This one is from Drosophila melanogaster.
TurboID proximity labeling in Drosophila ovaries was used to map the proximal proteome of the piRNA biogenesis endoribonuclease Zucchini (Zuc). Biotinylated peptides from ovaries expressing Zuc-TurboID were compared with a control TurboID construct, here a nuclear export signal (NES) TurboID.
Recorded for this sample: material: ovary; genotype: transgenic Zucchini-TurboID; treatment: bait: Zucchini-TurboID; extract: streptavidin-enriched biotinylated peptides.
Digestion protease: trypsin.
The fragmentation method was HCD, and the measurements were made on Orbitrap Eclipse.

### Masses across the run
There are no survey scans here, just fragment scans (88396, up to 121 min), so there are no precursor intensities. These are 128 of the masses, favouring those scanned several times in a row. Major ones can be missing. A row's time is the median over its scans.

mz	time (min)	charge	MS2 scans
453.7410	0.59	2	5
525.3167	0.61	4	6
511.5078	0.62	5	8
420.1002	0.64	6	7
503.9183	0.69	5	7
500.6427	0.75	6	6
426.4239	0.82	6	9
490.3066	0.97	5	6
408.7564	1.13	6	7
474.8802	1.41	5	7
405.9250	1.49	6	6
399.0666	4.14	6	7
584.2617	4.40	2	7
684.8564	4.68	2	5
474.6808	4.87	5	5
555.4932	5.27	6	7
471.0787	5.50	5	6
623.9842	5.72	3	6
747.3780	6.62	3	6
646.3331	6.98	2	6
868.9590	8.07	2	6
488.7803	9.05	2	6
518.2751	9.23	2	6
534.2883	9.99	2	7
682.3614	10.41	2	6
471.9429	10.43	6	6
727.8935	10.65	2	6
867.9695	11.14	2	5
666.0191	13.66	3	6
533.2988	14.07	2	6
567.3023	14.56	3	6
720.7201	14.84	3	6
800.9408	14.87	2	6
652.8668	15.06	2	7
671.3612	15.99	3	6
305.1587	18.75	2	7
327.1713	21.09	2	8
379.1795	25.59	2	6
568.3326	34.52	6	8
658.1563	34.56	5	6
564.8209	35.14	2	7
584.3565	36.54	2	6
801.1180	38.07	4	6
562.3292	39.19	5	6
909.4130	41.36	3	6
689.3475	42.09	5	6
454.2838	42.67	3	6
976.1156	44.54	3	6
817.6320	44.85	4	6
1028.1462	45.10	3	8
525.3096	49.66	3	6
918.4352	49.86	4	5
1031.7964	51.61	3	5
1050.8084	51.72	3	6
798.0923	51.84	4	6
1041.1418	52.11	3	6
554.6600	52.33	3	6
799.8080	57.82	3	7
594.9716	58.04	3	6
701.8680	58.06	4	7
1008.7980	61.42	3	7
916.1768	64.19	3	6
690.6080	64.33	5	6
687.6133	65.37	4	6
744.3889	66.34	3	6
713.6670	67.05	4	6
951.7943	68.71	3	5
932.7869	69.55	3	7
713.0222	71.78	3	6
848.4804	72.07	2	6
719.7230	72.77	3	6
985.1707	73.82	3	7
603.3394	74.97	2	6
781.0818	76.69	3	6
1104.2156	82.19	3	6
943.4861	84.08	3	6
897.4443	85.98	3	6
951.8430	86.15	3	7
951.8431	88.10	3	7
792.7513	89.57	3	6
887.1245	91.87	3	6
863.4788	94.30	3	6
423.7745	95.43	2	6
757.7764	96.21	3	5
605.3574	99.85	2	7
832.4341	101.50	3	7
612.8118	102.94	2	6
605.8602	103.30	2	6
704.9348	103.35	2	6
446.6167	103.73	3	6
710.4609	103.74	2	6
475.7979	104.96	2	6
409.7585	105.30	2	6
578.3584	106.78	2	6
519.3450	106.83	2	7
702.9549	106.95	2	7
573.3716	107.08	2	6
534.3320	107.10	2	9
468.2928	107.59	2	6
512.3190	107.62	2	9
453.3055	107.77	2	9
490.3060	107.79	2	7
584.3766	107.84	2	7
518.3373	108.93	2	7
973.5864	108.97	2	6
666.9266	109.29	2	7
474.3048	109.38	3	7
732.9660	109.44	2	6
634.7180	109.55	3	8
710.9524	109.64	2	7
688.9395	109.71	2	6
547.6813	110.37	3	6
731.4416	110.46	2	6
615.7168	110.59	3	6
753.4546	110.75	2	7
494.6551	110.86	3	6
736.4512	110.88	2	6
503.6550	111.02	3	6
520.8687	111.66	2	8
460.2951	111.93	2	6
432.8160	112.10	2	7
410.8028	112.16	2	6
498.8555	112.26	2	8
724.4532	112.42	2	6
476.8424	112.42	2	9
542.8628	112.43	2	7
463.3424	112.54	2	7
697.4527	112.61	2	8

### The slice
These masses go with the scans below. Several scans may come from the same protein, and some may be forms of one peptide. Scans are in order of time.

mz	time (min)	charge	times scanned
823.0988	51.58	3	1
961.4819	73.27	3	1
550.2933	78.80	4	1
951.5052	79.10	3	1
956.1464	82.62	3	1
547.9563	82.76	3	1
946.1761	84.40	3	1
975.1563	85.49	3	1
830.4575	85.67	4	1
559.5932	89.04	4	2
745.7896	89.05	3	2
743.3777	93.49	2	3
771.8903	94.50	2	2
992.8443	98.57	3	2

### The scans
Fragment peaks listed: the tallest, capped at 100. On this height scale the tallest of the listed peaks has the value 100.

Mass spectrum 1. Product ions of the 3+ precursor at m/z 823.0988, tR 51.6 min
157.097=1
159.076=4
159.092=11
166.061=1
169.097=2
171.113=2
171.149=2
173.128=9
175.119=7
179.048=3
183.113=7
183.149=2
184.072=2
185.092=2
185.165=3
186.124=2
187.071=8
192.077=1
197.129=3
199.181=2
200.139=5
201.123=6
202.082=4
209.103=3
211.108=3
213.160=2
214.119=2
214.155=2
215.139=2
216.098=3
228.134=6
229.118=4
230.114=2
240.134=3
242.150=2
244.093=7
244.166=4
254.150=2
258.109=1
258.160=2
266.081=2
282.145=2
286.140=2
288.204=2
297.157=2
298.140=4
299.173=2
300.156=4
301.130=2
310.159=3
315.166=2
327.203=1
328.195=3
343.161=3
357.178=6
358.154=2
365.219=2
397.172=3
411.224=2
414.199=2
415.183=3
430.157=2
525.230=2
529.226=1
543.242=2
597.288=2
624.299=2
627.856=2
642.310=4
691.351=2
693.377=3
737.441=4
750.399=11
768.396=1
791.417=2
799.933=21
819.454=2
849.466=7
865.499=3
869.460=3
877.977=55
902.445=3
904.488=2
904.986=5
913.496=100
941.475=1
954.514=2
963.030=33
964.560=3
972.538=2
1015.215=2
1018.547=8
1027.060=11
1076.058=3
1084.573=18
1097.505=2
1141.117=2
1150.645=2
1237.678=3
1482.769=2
Annotation:
* 157.097 = int(GV)
* 159.076 = a2
* 159.092 = Imm-W
* 171.113 = int(VA)
* 175.119 = y1
* 185.165 = int(VL-CO)
* 186.124 = int(VN-CO)
* 187.071 = b2
* 200.139 = int(QV-CO)
* 201.123 = int(ID-CO)
* 213.160 = int(VL)
* 214.119 = int(VN)
* 216.098 = int(DQ-CO)
* 228.134 = int(QV)
* 229.118 = int(ID)
* 244.093 = int(DQ)
* 282.145 = b3-H2O
* 299.173 = int(QVA)
* 300.156 = b3
* 327.203 = int(VLN)
* 343.161 = int(DQV)
* 357.178 = int(IDQ)
* 397.172 = b4-H2O
* 414.199 = int(DQVA)
* 415.183 = b4
* 525.230 = b5-H2O
* 543.242 = b5
* 624.299 = b6-H2O
* 627.856 = y10++
* 642.310 = b6
* 693.377 = y11++
* 737.441 = y6-NH3
* 750.399 = y12++
* 791.417 = y13-NH3++
* 799.933 = y13++
* 849.466 = y14++
* 865.499 = y7-NH3
* 869.460 = y15-NH3++
* 877.977 = y15++
* 904.488 = y16-H2O++
* 904.986 = y16-NH3++
* 913.496 = y16++
* 954.514 = y17-NH3++
* 963.030 = y17++
* 964.560 = y8-NH3
* 1018.547 = y18-NH3++
* 1027.060 = y18++
* 1076.058 = y19-NH3++
* 1084.573 = y19++
* 1141.117 = y20++
* 1150.645 = y9-NH3
* 1237.678 = y10-NH3
* 1482.769 = y12-NH3
Peptide: GEIDQVAGVVNMSWVQPRVLNR (99%)

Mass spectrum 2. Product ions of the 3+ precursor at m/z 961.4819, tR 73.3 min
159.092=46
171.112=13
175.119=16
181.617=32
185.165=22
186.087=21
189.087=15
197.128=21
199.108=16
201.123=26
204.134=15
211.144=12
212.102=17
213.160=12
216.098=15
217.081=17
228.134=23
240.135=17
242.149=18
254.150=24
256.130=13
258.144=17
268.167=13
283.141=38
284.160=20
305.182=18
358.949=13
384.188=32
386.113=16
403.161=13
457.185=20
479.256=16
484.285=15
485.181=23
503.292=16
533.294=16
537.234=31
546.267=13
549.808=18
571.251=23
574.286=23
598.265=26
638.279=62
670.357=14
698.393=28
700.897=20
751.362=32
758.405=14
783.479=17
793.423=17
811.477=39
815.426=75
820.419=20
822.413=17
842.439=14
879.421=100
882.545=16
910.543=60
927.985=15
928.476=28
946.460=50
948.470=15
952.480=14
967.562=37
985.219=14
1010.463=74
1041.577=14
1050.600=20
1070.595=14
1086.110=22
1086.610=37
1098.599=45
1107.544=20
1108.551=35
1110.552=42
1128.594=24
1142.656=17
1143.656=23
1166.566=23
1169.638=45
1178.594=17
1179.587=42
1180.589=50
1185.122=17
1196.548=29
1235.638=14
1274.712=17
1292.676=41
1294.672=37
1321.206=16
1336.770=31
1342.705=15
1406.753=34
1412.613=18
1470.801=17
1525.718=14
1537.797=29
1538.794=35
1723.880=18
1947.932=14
Annotation:
* 159.092 = Imm-W
* 185.165 = a2
* 212.102 = y3++
* 213.160 = b2
* 242.149 = int(GAI)
* 258.144 = y2-H2O
* 403.161 = int(DTW)
* 484.285 = b9++
* 537.234 = y4
* 549.808 = b10++
* 574.286 = y5-CH4SO
* 638.279 = y5
* 670.357 = b13-H2O++
* 698.393 = b6
* 751.362 = y6
* 758.405 = y7-CH4SO
* 783.479 = a7
* 793.423 = b15++
* 811.477 = b7
* 815.426 = y8-CH4SO
* 822.413 = y7
* 879.421 = y8
* 882.545 = a8
* 910.543 = b8
* 927.985 = b17-H2O++
* 928.476 = b17-NH3++
* 946.460 = y9-CH4SO
* 967.562 = b9
* 1010.463 = y9
* 1098.599 = b10
* 1169.638 = b11
* 1196.548 = y10
* 1412.613 = y12
* 1470.801 = b14
* 1525.718 = y13
Peptide: VLNRSQIVGMASTLDTWMGAITNM(ox)EK (99%)
Probably co-isolated: TPGQMLIAGMVTWDLTGK, charge 2, m/z 959.99; its peaks: b2 199.108, y2 204.134, b3 256.130, y3 305.182, b4 384.188, y5 533.294, y7 820.419, y10 1107.544

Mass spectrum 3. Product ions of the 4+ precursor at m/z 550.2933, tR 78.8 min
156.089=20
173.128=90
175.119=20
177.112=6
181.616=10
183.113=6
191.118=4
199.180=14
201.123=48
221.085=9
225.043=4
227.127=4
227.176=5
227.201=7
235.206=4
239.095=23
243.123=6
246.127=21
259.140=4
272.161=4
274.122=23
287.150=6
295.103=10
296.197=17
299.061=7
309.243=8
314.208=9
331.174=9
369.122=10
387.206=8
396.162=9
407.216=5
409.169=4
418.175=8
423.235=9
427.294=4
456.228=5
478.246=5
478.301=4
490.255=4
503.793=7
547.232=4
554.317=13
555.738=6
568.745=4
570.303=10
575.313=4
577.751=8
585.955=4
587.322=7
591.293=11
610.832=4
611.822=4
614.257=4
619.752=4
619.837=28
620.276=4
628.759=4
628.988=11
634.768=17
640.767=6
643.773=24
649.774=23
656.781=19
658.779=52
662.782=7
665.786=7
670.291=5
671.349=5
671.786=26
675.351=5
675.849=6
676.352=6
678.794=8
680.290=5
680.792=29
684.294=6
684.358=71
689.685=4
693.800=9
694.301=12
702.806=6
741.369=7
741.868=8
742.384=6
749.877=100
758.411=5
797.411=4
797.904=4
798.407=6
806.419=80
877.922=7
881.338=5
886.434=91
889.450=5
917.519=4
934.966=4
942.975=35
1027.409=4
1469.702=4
Annotation:
* 173.128 = a2
* 175.119 = y1
* 183.113 = b2-H2O
* 199.180 = int(LL-CO)
* 201.123 = b2
* 227.176 = int(LL)
* 246.127 = int(LC(cam)-CO)
* 272.161 = int(SAI)
* 274.122 = int(LC(cam))
* 296.197 = b3-H2O
* 314.208 = b3
* 387.206 = int(LLC(cam))
* 427.294 = b4
* 503.793 = y8++
* 554.317 = y9++
* 575.313 = y5
* 587.322 = b5
* 591.293 = y14+++
* 610.832 = y10-H2O++
* 619.837 = y10++
* 628.988 = y15+++
* 675.351 = b17+++
* 675.849 = y11-NH3++
* 676.352 = y11-NH3++ iso1
* 684.358 = y11++
* 741.369 = y12-NH3++
* 741.868 = y12-NH3++ iso1
* 749.877 = y12++
* 797.411 = y13-H2O++
* 797.904 = y13-NH3++
* 798.407 = y13-NH3++ iso1
* 806.419 = y13++
* 877.922 = y14-NH3++
* 886.434 = y14++
* 942.975 = y15++
Peptide: ISLLC(cam)LMEMTFKRSAIER (99%)

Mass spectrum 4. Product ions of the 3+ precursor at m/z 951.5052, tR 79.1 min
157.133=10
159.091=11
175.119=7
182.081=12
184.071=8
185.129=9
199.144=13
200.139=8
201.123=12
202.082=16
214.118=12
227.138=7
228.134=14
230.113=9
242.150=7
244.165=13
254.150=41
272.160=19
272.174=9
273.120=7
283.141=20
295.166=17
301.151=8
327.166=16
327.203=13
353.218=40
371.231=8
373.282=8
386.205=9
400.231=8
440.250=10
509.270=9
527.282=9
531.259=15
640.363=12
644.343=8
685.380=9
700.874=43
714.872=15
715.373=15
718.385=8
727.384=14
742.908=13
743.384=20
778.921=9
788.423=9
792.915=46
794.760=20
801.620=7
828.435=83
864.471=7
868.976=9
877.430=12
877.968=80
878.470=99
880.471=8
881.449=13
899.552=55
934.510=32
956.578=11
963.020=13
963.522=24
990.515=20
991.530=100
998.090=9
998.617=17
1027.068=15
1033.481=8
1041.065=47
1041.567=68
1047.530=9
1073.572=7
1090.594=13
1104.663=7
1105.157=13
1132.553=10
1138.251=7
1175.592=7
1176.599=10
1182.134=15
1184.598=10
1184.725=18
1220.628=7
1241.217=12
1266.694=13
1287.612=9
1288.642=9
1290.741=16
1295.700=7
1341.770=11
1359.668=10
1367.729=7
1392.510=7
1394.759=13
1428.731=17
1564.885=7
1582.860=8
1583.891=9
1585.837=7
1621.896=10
Annotation:
* 157.133 = a2
* 159.091 = Imm-W
* 175.119 = y1
* 185.129 = b2
* 272.174 = y2
* 400.231 = y3
* 685.380 = y5
* 1033.481 = y8
* 1041.065 = b20++
* 1041.567 = b20++ iso1
* 1132.553 = y9
* 1176.599 = y21-NH3++
* 1266.694 = b12
* 1288.642 = y11
* 1359.668 = y12
* 1394.759 = b13
* 1564.885 = b15
* 1621.896 = b16
Peptide: ALALDLVRGEIDQVAGVVNM(ox)SWVQPR (90%)

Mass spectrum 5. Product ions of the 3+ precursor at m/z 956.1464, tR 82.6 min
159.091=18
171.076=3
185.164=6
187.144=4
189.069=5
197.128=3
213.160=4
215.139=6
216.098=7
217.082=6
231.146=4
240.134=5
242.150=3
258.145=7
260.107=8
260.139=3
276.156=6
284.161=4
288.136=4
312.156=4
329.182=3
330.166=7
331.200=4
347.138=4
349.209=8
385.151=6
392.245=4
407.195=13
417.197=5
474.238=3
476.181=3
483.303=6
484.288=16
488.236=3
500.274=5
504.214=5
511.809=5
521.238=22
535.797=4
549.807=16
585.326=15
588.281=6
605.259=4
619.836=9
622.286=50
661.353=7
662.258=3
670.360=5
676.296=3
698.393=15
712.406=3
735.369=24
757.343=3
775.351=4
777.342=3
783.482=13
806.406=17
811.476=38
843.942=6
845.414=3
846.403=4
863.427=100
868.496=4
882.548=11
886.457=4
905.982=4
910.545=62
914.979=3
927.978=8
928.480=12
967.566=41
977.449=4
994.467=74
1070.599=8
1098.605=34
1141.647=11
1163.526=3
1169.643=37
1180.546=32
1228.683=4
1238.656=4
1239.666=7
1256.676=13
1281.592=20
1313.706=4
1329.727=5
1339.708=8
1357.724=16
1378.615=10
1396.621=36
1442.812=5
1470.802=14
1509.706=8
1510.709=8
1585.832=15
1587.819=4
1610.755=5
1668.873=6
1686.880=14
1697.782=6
Relative to scan 2, the neutral mass is about 16.01 Da lighter. The peaks in common include that scan's b7, b8, b9, b9++, b10, b10++, b11 and b14. Moved by the same mass: that scan's y4 to 521.238, y5 to 622.286, y6 to 735.369, y7 to 806.406, y8 to 863.427.
Annotation:
* 159.091 = Imm-W
* 185.164 = a2
* 187.144 = int(TL-CO)
* 189.069 = int(GM)
* 197.128 = int(TL-H2O)
* 213.160 = b2
* 215.139 = int(TL)
* 216.098 = int(SQ)
* 217.082 = int(DT)
* 242.150 = int(QI)
* 258.145 = y2-H2O
* 260.107 = int(GMA)
* 260.139 = int(TW-CO)
* 276.156 = y2
* 288.136 = int(TW)
* 312.156 = int(TLD-H2O)
* 329.182 = int(SQI)
* 330.166 = int(TLD)
* 347.138 = int(TNM)
* 407.195 = y3
* 417.197 = int(STLD)
* 476.181 = int(TNME)
* 483.303 = b4
* 484.288 = b9++
* 504.214 = y4-NH3
* 521.238 = y4
* 549.807 = b10++
* 585.326 = b11++
* 605.259 = y5-NH3
* 619.836 = b12-H2O++
* 622.286 = y5
* 670.360 = b13-H2O++
* 698.393 = b6
* 735.369 = y6
* 783.482 = a7
* 806.406 = y7
* 811.476 = b7
* 843.942 = b16++
* 845.414 = y8-H2O
* 846.403 = y8-NH3
* 863.427 = y8
* 882.548 = a8
* 910.545 = b8
* 927.978 = b17-H2O++
* 928.480 = b17-H2O++ iso1
* 967.566 = b9
* 977.449 = y9-NH3
* 994.467 = y9
* 1098.605 = b10
* 1141.647 = a11
* 1163.526 = y10-NH3
* 1169.643 = b11
* 1180.546 = y10
* 1228.683 = a12
* 1238.656 = b12-H2O
* 1256.676 = b12
* 1281.592 = y11
* 1329.727 = a13
* 1339.708 = b13-H2O
* 1357.724 = b13
* 1378.615 = y12-H2O
* 1396.621 = y12
* 1442.812 = a14
* 1470.802 = b14
* 1509.706 = y13
* 1510.709 = y13 iso1
* 1585.832 = b15
* 1610.755 = y14
* 1668.873 = b16-H2O
* 1686.880 = b16
* 1697.782 = y15
Peptide: VLNRSQIVGMASTLDTWMGAITNMEK (99%)

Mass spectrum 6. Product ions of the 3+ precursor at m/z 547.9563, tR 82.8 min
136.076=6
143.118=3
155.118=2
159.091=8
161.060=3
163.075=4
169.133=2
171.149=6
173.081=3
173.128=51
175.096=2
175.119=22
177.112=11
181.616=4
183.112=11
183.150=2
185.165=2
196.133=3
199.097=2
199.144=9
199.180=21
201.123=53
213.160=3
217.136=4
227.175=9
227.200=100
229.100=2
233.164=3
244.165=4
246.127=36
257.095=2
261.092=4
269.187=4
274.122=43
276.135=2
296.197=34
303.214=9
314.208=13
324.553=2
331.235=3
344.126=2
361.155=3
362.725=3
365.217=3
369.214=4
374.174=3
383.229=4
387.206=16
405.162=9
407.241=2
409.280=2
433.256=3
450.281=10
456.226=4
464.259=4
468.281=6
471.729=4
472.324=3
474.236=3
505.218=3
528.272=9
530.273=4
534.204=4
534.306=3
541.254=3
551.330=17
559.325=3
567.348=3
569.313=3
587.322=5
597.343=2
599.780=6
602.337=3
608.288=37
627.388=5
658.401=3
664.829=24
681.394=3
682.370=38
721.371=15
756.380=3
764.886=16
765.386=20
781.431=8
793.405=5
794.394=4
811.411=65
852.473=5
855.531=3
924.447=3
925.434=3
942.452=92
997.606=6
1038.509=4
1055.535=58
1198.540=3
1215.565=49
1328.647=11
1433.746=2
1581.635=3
Compared with scan 3, this peptide measures about 556.30 Da lighter. The peaks in common include that scan's b2, b3, b5 and y1. Moved by the same mass, divided by the ion's charge: that scan's y12++ to 471.729 (y7++ here), y13++ to 528.272 (y8++ here), y14++ to 608.288 (y9++ here), y15++ to 664.829 (y10++ here).
Annotation:
* 173.128 = a2
* 175.119 = y1
* 183.112 = b2-H2O
* 199.180 = int(LL-CO)
* 201.123 = b2
* 227.175 = int(LL)
* 246.127 = int(LC(cam)-CO)
* 261.092 = int(ME)
* 274.122 = int(LC(cam))
* 296.197 = b3-H2O
* 303.214 = y2
* 314.208 = b3
* 374.174 = int(LME)
* 387.206 = int(LLC(cam))
* 405.162 = int(C(cam)LM)
* 409.280 = b4-H2O
* 433.256 = y3-NH3
* 450.281 = y3
* 471.729 = y7++
* 474.236 = int(SLLC(cam))
* 528.272 = y8++
* 534.204 = int(C(cam)LME)
* 534.306 = y4-NH3
* 551.330 = y4
* 559.325 = a5
* 569.313 = b5-H2O
* 587.322 = b5
* 608.288 = y9++
* 664.829 = y10++
* 682.370 = y5
* 721.371 = y11++
* 756.380 = y12-NH3++
* 764.886 = y12++
* 765.386 = y12++ iso1
* 793.405 = y6-H2O
* 811.411 = y6
* 924.447 = y7-H2O
* 925.434 = y7-NH3
* 942.452 = y7
* 1038.509 = y8-NH3
* 1055.535 = y8
* 1198.540 = y9-NH3
* 1215.565 = y9
* 1328.647 = y10
Peptide: ISLLC(cam)LMEMTFKR (99%)

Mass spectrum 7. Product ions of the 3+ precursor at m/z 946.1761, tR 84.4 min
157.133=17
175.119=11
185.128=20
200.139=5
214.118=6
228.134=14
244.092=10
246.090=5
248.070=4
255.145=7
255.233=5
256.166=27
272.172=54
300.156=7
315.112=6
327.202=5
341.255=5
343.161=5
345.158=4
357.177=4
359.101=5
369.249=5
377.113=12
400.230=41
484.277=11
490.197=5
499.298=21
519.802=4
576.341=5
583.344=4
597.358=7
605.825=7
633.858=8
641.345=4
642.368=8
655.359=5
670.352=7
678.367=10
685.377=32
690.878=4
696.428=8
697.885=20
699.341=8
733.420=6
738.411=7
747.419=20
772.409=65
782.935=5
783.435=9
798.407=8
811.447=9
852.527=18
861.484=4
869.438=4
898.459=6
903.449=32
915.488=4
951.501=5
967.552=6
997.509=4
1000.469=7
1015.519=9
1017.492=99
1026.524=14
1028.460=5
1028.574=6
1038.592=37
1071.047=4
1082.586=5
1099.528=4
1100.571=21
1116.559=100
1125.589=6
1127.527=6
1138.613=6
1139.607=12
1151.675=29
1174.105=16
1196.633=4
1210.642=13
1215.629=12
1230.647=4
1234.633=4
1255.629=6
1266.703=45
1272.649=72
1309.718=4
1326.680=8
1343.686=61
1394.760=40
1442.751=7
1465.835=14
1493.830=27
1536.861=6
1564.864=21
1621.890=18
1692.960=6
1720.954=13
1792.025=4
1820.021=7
Compared with scan 4, the neutral mass is about 15.99 Da lighter. Shared peaks include that scan's b12, b13, b15, b16, y1, y2, y3 and y5. Shifted by that mass: that scan's y8 to 1017.492, y9 to 1116.559, y11 to 1272.649, y12 to 1343.686.
Annotation:
* 157.133 = a2
* 175.119 = y1
* 185.128 = b2
* 200.139 = int(QV-CO)
* 214.118 = int(VN)
* 228.134 = int(QV)
* 244.092 = int(DQ)
* 246.090 = int(NM)
* 255.145 = y2-NH3
* 256.166 = b3
* 272.172 = y2
* 300.156 = int(ALD)
* 327.202 = int(VAGV)
* 341.255 = a4
* 343.161 = int(DQV)
* 345.158 = int(VNM)
* 357.177 = int(IDQ)
* 369.249 = b4
* 400.230 = y3
* 484.277 = b5
* 499.298 = y4
* 519.802 = b10++
* 576.341 = b11++
* 597.358 = b6
* 633.858 = b12++
* 685.377 = y5
* 696.428 = b7
* 697.885 = b13++
* 738.411 = b14-H2O++
* 747.419 = b14++
* 772.409 = y6
* 782.935 = b15++
* 783.435 = b15++ iso1
* 811.447 = b16++
* 852.527 = b8
* 903.449 = y7
* 1000.469 = y8-NH3
* 1017.492 = y8
* 1038.592 = b10
* 1071.047 = y19++
* 1099.528 = y9-NH3
* 1116.559 = y9
* 1151.675 = b11
* 1210.642 = b23-NH3++
* 1215.629 = y10
* 1234.633 = y22++
* 1255.629 = y11-NH3
* 1266.703 = b12
* 1272.649 = y11
* 1343.686 = y12
* 1394.760 = b13
* 1442.751 = y13
* 1465.835 = a14
* 1493.830 = b14
* 1564.864 = b15
* 1621.890 = b16
* 1692.960 = a17
* 1720.954 = b17
* 1792.025 = a18
* 1820.021 = b18
Peptide: ALALDLVRGEIDQVAGVVNMSWVQPR (99%)

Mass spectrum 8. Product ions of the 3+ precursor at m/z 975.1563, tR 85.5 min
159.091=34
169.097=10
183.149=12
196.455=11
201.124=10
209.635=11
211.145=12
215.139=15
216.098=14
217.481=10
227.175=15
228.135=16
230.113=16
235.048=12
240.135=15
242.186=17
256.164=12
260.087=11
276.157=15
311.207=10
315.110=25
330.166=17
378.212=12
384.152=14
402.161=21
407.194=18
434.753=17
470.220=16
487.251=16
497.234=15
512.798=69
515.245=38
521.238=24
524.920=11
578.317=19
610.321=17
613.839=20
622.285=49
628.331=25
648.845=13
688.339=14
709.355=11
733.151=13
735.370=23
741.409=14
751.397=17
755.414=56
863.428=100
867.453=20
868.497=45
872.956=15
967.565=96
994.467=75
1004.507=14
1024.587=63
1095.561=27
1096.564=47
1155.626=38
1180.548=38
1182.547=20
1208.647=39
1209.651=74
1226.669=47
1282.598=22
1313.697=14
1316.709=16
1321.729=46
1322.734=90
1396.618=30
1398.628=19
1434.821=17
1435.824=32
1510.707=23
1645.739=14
Against scan 5, the neutral mass is about 57.03 Da heavier. Recurring here: that scan's y3, y4, y5, y6, y8, y9, y10 and y12. Moved by the same mass, divided by the ion's charge: that scan's b6 to 755.414, b7 to 868.497, b8 to 967.565, b9 to 1024.587, b9++ to 512.798.
Annotation:
* 159.091 = Imm-W
* 215.139 = int(TL)
* 216.098 = int(SQ)
* 228.135 = int(LN)
* 242.186 = a2
* 276.157 = y2
* 330.166 = int(TLD)
* 378.212 = b6++
* 407.194 = y3
* 434.753 = b7++
* 512.798 = b9++
* 521.238 = y4
* 578.317 = b10++
* 613.839 = b11++
* 622.285 = y5
* 648.845 = b12-NH3++
* 735.370 = y6
* 755.414 = b6
* 863.428 = y8
* 868.497 = b7
* 967.565 = b8
* 994.467 = y9
* 1024.587 = b9
* 1155.626 = b10
* 1180.548 = y10
* 1208.647 = b11-H2O
* 1226.669 = b11
* 1313.697 = b12
* 1396.618 = y12
Peptide: (cam)-VLNRSQIVGMASTLDTWMGAITNMEK (70%)

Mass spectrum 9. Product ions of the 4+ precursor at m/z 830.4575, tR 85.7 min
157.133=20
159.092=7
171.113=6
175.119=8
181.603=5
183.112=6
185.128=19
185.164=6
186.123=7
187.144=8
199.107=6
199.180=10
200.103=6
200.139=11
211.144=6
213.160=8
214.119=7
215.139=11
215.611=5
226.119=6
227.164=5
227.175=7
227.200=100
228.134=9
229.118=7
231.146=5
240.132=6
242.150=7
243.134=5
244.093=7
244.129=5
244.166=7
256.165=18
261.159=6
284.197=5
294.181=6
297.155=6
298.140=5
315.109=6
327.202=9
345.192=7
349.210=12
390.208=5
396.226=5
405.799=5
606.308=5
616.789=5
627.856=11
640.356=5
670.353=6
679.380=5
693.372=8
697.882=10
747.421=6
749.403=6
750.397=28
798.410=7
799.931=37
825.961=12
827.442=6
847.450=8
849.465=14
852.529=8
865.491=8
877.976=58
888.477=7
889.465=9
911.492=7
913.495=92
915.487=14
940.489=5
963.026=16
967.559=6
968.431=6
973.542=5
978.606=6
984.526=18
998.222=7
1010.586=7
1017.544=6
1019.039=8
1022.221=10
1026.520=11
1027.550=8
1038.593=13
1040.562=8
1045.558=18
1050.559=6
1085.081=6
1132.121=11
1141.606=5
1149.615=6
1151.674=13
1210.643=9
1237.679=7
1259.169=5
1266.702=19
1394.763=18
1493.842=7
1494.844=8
Against scan 7, the neutral mass is about 482.29 Da heavier. The peaks in common include that scan's b10, b11, b12, b13, b13++, b14, b14++ and y1.
Annotation:
* 157.133 = a2
* 159.092 = Imm-W
* 171.113 = int(VA)
* 175.119 = y1
* 185.128 = b2
* 185.164 = int(LV-CO)
* 186.123 = int(VN-CO)
* 200.139 = int(QV-CO)
* 213.160 = int(LV)
* 214.119 = int(VN)
* 215.139 = int(EI-CO)
* 226.119 = int(QP)
* 228.134 = int(QV)
* 229.118 = int(LD)
* 243.134 = int(EI)
* 244.093 = int(DQ)
* 256.165 = b3
* 327.202 = int(VLN)
* 627.856 = y10++
* 693.372 = y11++
* 697.882 = b13++
* 747.421 = b14++
* 750.397 = y12++
* 799.931 = y13++
* 825.961 = p-H2O++++
* 849.465 = y14++
* 852.529 = b8
* 865.491 = y7-NH3
* 877.976 = y15++
* 913.495 = y16++
* 963.026 = y17++
* 1038.593 = b10
* 1045.558 = y28+++
* 1151.674 = b11
* 1210.643 = b23-NH3++
* 1237.679 = y10-NH3
* 1266.702 = b12
* 1394.763 = b13
* 1493.842 = b14
* 1494.844 = b14 iso1
Peptide: ALALDLVRGEIDQVAGVVNMSWVQPRVLNR (99%)

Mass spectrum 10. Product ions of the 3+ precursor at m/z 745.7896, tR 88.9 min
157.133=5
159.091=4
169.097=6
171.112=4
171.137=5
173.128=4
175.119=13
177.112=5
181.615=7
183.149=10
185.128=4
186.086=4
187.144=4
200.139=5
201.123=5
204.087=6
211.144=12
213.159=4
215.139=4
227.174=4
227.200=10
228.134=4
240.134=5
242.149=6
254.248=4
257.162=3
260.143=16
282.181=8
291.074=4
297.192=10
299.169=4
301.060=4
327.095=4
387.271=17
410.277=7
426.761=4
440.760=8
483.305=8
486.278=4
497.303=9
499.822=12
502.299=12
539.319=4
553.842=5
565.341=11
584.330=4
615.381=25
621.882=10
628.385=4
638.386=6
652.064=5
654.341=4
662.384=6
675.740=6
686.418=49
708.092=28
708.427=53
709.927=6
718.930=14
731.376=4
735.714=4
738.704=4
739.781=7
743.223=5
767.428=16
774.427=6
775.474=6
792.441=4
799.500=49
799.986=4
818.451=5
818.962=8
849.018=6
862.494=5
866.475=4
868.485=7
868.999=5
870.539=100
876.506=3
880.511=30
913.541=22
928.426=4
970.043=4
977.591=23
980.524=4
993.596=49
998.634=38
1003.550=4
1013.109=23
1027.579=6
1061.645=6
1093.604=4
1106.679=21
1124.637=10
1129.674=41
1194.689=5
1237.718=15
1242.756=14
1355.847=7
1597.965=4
Annotation:
* 157.133 = int(AL-CO)
* 169.097 = int(PA)
* 175.119 = y1
* 183.149 = a2
* 185.128 = int(AL)
* 200.139 = int(AK)
* 211.144 = b2
* 213.159 = int(LV)
* 227.174 = int(LL)
* 257.162 = y2-NH3
* 260.143 = int(MK)
* 282.181 = b3
* 297.192 = int(PAK)
* 387.271 = y3
* 410.277 = b4
* 440.760 = b8++
* 497.303 = b9++
* 499.822 = y9++
* 502.299 = y4
* 539.319 = b5
* 553.842 = b10++
* 565.341 = y10++
* 615.381 = y5
* 621.882 = y11++
* 638.386 = b6
* 652.064 = y17+++
* 654.341 = int(PAKEVE)
* 675.740 = y18+++
* 686.418 = y6
* 708.092 = y19+++
* 708.427 = y19+++ iso1
* 709.927 = b13-H2O++
* 718.930 = b13++
* 739.781 = p-H2O+++
* 767.428 = b7
* 775.474 = b14++
* 799.500 = y7
* 849.018 = y15++
* 862.494 = b8-H2O
* 870.539 = y8
* 880.511 = b8
* 913.541 = y16++
* 977.591 = y17++
* 993.596 = b9
* 998.634 = y9
* 1013.109 = y18++
* 1061.645 = y19++
* 1106.679 = b10
* 1129.674 = y10
* 1237.718 = b11
* 1242.756 = y11
* 1355.847 = y12
* 1597.965 = y14
Peptide: LPAKEVELLIMKALALDLVR (99%)

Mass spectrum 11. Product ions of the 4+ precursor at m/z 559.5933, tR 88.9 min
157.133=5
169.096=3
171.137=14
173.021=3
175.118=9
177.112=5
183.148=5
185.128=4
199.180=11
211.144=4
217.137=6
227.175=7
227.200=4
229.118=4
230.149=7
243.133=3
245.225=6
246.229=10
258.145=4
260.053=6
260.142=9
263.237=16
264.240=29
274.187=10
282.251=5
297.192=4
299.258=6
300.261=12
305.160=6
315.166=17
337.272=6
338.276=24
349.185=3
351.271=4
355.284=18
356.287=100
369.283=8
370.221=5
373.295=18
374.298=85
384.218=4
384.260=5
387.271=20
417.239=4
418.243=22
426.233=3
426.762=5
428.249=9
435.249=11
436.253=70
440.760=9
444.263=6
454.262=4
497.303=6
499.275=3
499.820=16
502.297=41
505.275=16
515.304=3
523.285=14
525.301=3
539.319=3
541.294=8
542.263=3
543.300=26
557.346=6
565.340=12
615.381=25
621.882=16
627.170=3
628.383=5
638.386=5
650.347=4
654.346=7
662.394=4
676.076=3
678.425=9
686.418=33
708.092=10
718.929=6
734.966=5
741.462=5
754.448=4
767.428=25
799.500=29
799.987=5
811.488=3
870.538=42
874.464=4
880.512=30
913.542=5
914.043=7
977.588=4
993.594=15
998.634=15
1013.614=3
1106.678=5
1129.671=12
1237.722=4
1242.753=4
Same neutral mass as scan 10, in a different charge state and at about the same time. Shared peaks include that scan's y9++, y10, y10++, y11, y11++, y16++, y17++ and y19+++.
Annotation:
* 175.118 = y1
* 183.148 = a2
* 211.144 = b2
* 274.187 = y2
* 297.192 = int(PAK)
* 384.218 = b7++
* 384.260 = int(KALA)
* 387.271 = y3
* 426.233 = int(PAKE)
* 428.249 = int(AKEV)
* 440.760 = b8++
* 444.263 = int(IMKA)
* 497.303 = b9++
* 499.820 = y9++
* 502.297 = y4
* 525.301 = int(PAKEV)
* 539.319 = b5
* 565.340 = y10++
* 615.381 = y5
* 621.882 = y11++
* 638.386 = b6
* 654.346 = int(PAKEVE)
* 678.425 = y12++
* 686.418 = y6
* 708.092 = y19+++
* 718.929 = b13++
* 734.966 = y13++
* 767.428 = b7
* 799.500 = y7
* 870.538 = y8
* 880.512 = b8
* 913.542 = y16++
* 914.043 = y16++ iso1
* 977.588 = y17++
* 993.594 = b9
* 998.634 = y9
* 1106.678 = b10
* 1129.671 = y10
* 1237.722 = b11
* 1242.753 = y11
Peptide: LPAKEVELLIMKALALDLVR (99%)

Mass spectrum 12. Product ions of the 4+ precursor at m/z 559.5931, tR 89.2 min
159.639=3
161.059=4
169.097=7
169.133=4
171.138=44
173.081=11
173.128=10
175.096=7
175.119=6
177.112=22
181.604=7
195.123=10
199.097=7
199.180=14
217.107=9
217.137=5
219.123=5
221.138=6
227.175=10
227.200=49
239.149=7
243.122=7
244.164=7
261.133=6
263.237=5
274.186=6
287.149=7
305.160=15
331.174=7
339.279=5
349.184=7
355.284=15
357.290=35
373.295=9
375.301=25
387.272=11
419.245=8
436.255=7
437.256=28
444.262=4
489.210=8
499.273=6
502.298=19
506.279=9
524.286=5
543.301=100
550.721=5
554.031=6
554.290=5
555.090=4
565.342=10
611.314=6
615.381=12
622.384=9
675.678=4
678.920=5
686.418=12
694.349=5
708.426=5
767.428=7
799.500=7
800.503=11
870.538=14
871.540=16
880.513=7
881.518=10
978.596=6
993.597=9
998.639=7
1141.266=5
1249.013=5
Same precursor as scan 11 and at about the same time. Recurring here: that scan's y3, y4, y5, y6, y7, y8, y9 and y10++.
Annotation:
* 175.119 = y1
* 274.186 = y2
* 387.272 = y3
* 502.298 = y4
* 555.090 = p-H2O++++
* 565.342 = y10++
* 615.381 = y5
* 686.418 = y6
* 767.428 = b7
* 799.500 = y7
* 870.538 = y8
* 880.513 = b8
* 993.597 = b9
* 998.639 = y9
Peptide: LPAKEVELLIMKALALDLVR (99%)

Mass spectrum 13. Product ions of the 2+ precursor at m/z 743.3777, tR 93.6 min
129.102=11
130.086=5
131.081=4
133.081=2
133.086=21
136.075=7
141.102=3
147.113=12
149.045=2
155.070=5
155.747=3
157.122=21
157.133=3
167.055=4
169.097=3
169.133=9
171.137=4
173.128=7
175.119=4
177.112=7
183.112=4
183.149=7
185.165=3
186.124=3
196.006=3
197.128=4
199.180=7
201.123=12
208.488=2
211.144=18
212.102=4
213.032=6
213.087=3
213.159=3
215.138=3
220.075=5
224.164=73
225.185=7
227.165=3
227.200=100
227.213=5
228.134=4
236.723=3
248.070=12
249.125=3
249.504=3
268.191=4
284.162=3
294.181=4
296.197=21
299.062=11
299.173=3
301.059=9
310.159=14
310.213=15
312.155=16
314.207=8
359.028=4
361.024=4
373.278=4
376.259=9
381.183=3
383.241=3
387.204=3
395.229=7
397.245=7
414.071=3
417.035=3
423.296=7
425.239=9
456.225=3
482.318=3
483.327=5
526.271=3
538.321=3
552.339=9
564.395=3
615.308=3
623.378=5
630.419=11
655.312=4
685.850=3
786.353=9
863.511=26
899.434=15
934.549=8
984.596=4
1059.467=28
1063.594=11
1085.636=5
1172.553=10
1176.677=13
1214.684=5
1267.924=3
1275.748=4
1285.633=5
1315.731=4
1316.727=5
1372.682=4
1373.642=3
Against scan 6, this peptide measures about 156.11 Da lighter. Shared peaks include scan 6's b2 and b3. Shifted by that mass: that scan's y2 to 147.113 (y1 here), y3 to 294.181 (y2 here), y4 to 395.229 (y3 here), y5 to 526.271 (y4 here), y6 to 655.312 (y5 here).
Annotation:
* 129.102 = y1-H2O
* 130.086 = y1-NH3
* 147.113 = y1
* 173.128 = a2
* 183.112 = b2-H2O
* 201.123 = b2
* 294.181 = y2
* 296.197 = b3-H2O
* 314.207 = b3
* 395.229 = y3
* 526.271 = y4
* 655.312 = y5
* 786.353 = y6
* 899.434 = y7
* 1059.467 = y8
* 1172.553 = y9
* 1285.633 = y10
Peptide: ISLLC(cam)LMEMTFK (99%)

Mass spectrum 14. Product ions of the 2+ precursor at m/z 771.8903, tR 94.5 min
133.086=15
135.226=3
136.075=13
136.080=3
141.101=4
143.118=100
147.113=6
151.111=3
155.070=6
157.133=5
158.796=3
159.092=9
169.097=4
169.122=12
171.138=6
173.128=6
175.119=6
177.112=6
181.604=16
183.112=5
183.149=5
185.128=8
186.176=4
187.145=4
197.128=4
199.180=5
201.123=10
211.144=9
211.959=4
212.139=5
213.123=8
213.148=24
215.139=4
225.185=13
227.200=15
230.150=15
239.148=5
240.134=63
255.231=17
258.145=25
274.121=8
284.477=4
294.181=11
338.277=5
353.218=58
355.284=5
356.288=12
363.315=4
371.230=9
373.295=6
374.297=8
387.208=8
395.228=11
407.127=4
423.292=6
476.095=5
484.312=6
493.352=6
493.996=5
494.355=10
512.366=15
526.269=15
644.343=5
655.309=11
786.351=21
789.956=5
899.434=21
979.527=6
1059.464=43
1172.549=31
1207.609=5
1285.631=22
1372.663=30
Against scan 13, this peptide measures about 57.03 Da heavier. The peaks in common include that scan's y3, y4, y5, y6, y7, y8, y9 and y10. Shifted by that mass: that scan's b2 to 258.145, b3 to 371.230.
Annotation:
* 143.118 = a1
* 147.113 = y1
* 173.128 = int(SL-CO)
* 183.112 = int(SL-H2O)
* 201.123 = int(SL)
* 230.150 = a2
* 240.134 = b2-H2O
* 258.145 = b2
* 274.121 = int(LC(cam))
* 294.181 = y2
* 353.218 = b3-H2O
* 371.230 = b3
* 387.208 = int(LLC(cam))
* 395.228 = y3
* 484.312 = b4
* 526.269 = y4
* 644.343 = b5
* 655.309 = y5
* 786.351 = y6
* 899.434 = y7
* 1059.464 = y8
* 1172.549 = y9
* 1285.631 = y10
* 1372.663 = y11
Peptide: (cam)-ISLLC(cam)LMEMTFK (85%)

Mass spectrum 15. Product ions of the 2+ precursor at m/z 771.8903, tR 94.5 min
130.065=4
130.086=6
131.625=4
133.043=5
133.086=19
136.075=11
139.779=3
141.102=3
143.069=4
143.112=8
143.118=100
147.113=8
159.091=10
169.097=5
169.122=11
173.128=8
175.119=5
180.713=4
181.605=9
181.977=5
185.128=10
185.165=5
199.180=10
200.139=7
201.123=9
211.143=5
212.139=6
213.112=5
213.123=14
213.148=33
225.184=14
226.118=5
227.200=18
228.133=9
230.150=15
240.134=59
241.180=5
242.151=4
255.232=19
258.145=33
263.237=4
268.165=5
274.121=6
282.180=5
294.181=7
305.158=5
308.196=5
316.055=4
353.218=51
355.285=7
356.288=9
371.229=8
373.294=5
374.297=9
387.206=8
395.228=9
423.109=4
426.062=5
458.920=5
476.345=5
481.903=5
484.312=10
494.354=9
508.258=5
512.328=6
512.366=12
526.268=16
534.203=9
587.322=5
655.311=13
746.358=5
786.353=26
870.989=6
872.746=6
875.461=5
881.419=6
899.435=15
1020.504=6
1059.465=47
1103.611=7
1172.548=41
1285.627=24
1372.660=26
The same precursor as scan 14 and at about the same time. The peaks in common include scan 14's y4, y5, y6, y7, y8, y9, y10 and y11.
Annotation:
* 130.086 = y1-NH3
* 133.043 = Imm-C(cam)
* 143.118 = a1
* 147.113 = y1
* 173.128 = int(SL-CO)
* 201.123 = int(SL)
* 230.150 = a2
* 240.134 = b2-H2O
* 258.145 = b2
* 274.121 = int(LC(cam))
* 294.181 = y2
* 353.218 = b3-H2O
* 371.229 = b3
* 387.206 = int(LLC(cam))
* 395.228 = y3
* 484.312 = b4
* 508.258 = y4-H2O
* 526.268 = y4
* 534.203 = int(C(cam)LME)
* 655.311 = y5
* 786.353 = y6
* 881.419 = y7-H2O
* 899.435 = y7
* 1059.465 = y8
* 1172.548 = y9
* 1285.627 = y10
* 1372.660 = y11
Peptide: (cam)-ISLLC(cam)LMEMTFK (85%)

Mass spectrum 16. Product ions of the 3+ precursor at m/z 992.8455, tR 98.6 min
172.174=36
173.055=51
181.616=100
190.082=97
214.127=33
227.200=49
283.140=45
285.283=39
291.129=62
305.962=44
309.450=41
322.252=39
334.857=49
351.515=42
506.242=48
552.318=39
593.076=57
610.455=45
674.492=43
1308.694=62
Annotation: no ion series assigned
Peptide: unidentified

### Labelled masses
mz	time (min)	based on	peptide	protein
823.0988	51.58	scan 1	GEIDQVAGVVNMSWVQPRVLNR	Rpn9
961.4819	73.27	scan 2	VLNRSQIVGMASTLDTWMGAITNM(ox)EK	Rpn9
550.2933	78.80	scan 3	ISLLC(cam)LMEMTFKRSAIER	Rpn9
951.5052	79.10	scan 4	ALALDLVRGEIDQVAGVVNM(ox)SWVQPR	Rpn9
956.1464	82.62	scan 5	VLNRSQIVGMASTLDTWMGAITNMEK	Rpn9
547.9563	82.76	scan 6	ISLLC(cam)LMEMTFKR	Rpn9
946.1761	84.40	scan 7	ALALDLVRGEIDQVAGVVNMSWVQPR	Rpn9
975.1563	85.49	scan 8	(cam)-VLNRSQIVGMASTLDTWMGAITNMEK (uncertain)	Rpn9, if the peptide is right
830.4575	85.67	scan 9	ALALDLVRGEIDQVAGVVNMSWVQPRVLNR	Rpn9
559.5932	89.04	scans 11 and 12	LPAKEVELLIMKALALDLVR	Rpn9
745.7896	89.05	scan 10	LPAKEVELLIMKALALDLVR	Rpn9
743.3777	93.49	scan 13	ISLLC(cam)LMEMTFK	Rpn9
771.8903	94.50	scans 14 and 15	(cam)-ISLLC(cam)LMEMTFK	Rpn9
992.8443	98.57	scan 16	unknown	-

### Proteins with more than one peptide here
- Scans 1, 2, 3, 4, 5, 6, 7, 9, 10, 11, 12, 13, 14 and 15: 8 peptides of 26S proteasome non-ATPase regulatory subunit 13 (Rpn9, Q7KMP8). These scans cover residues 277-294 and 307-370 of its 382 residues. Scan 8 may belong here too.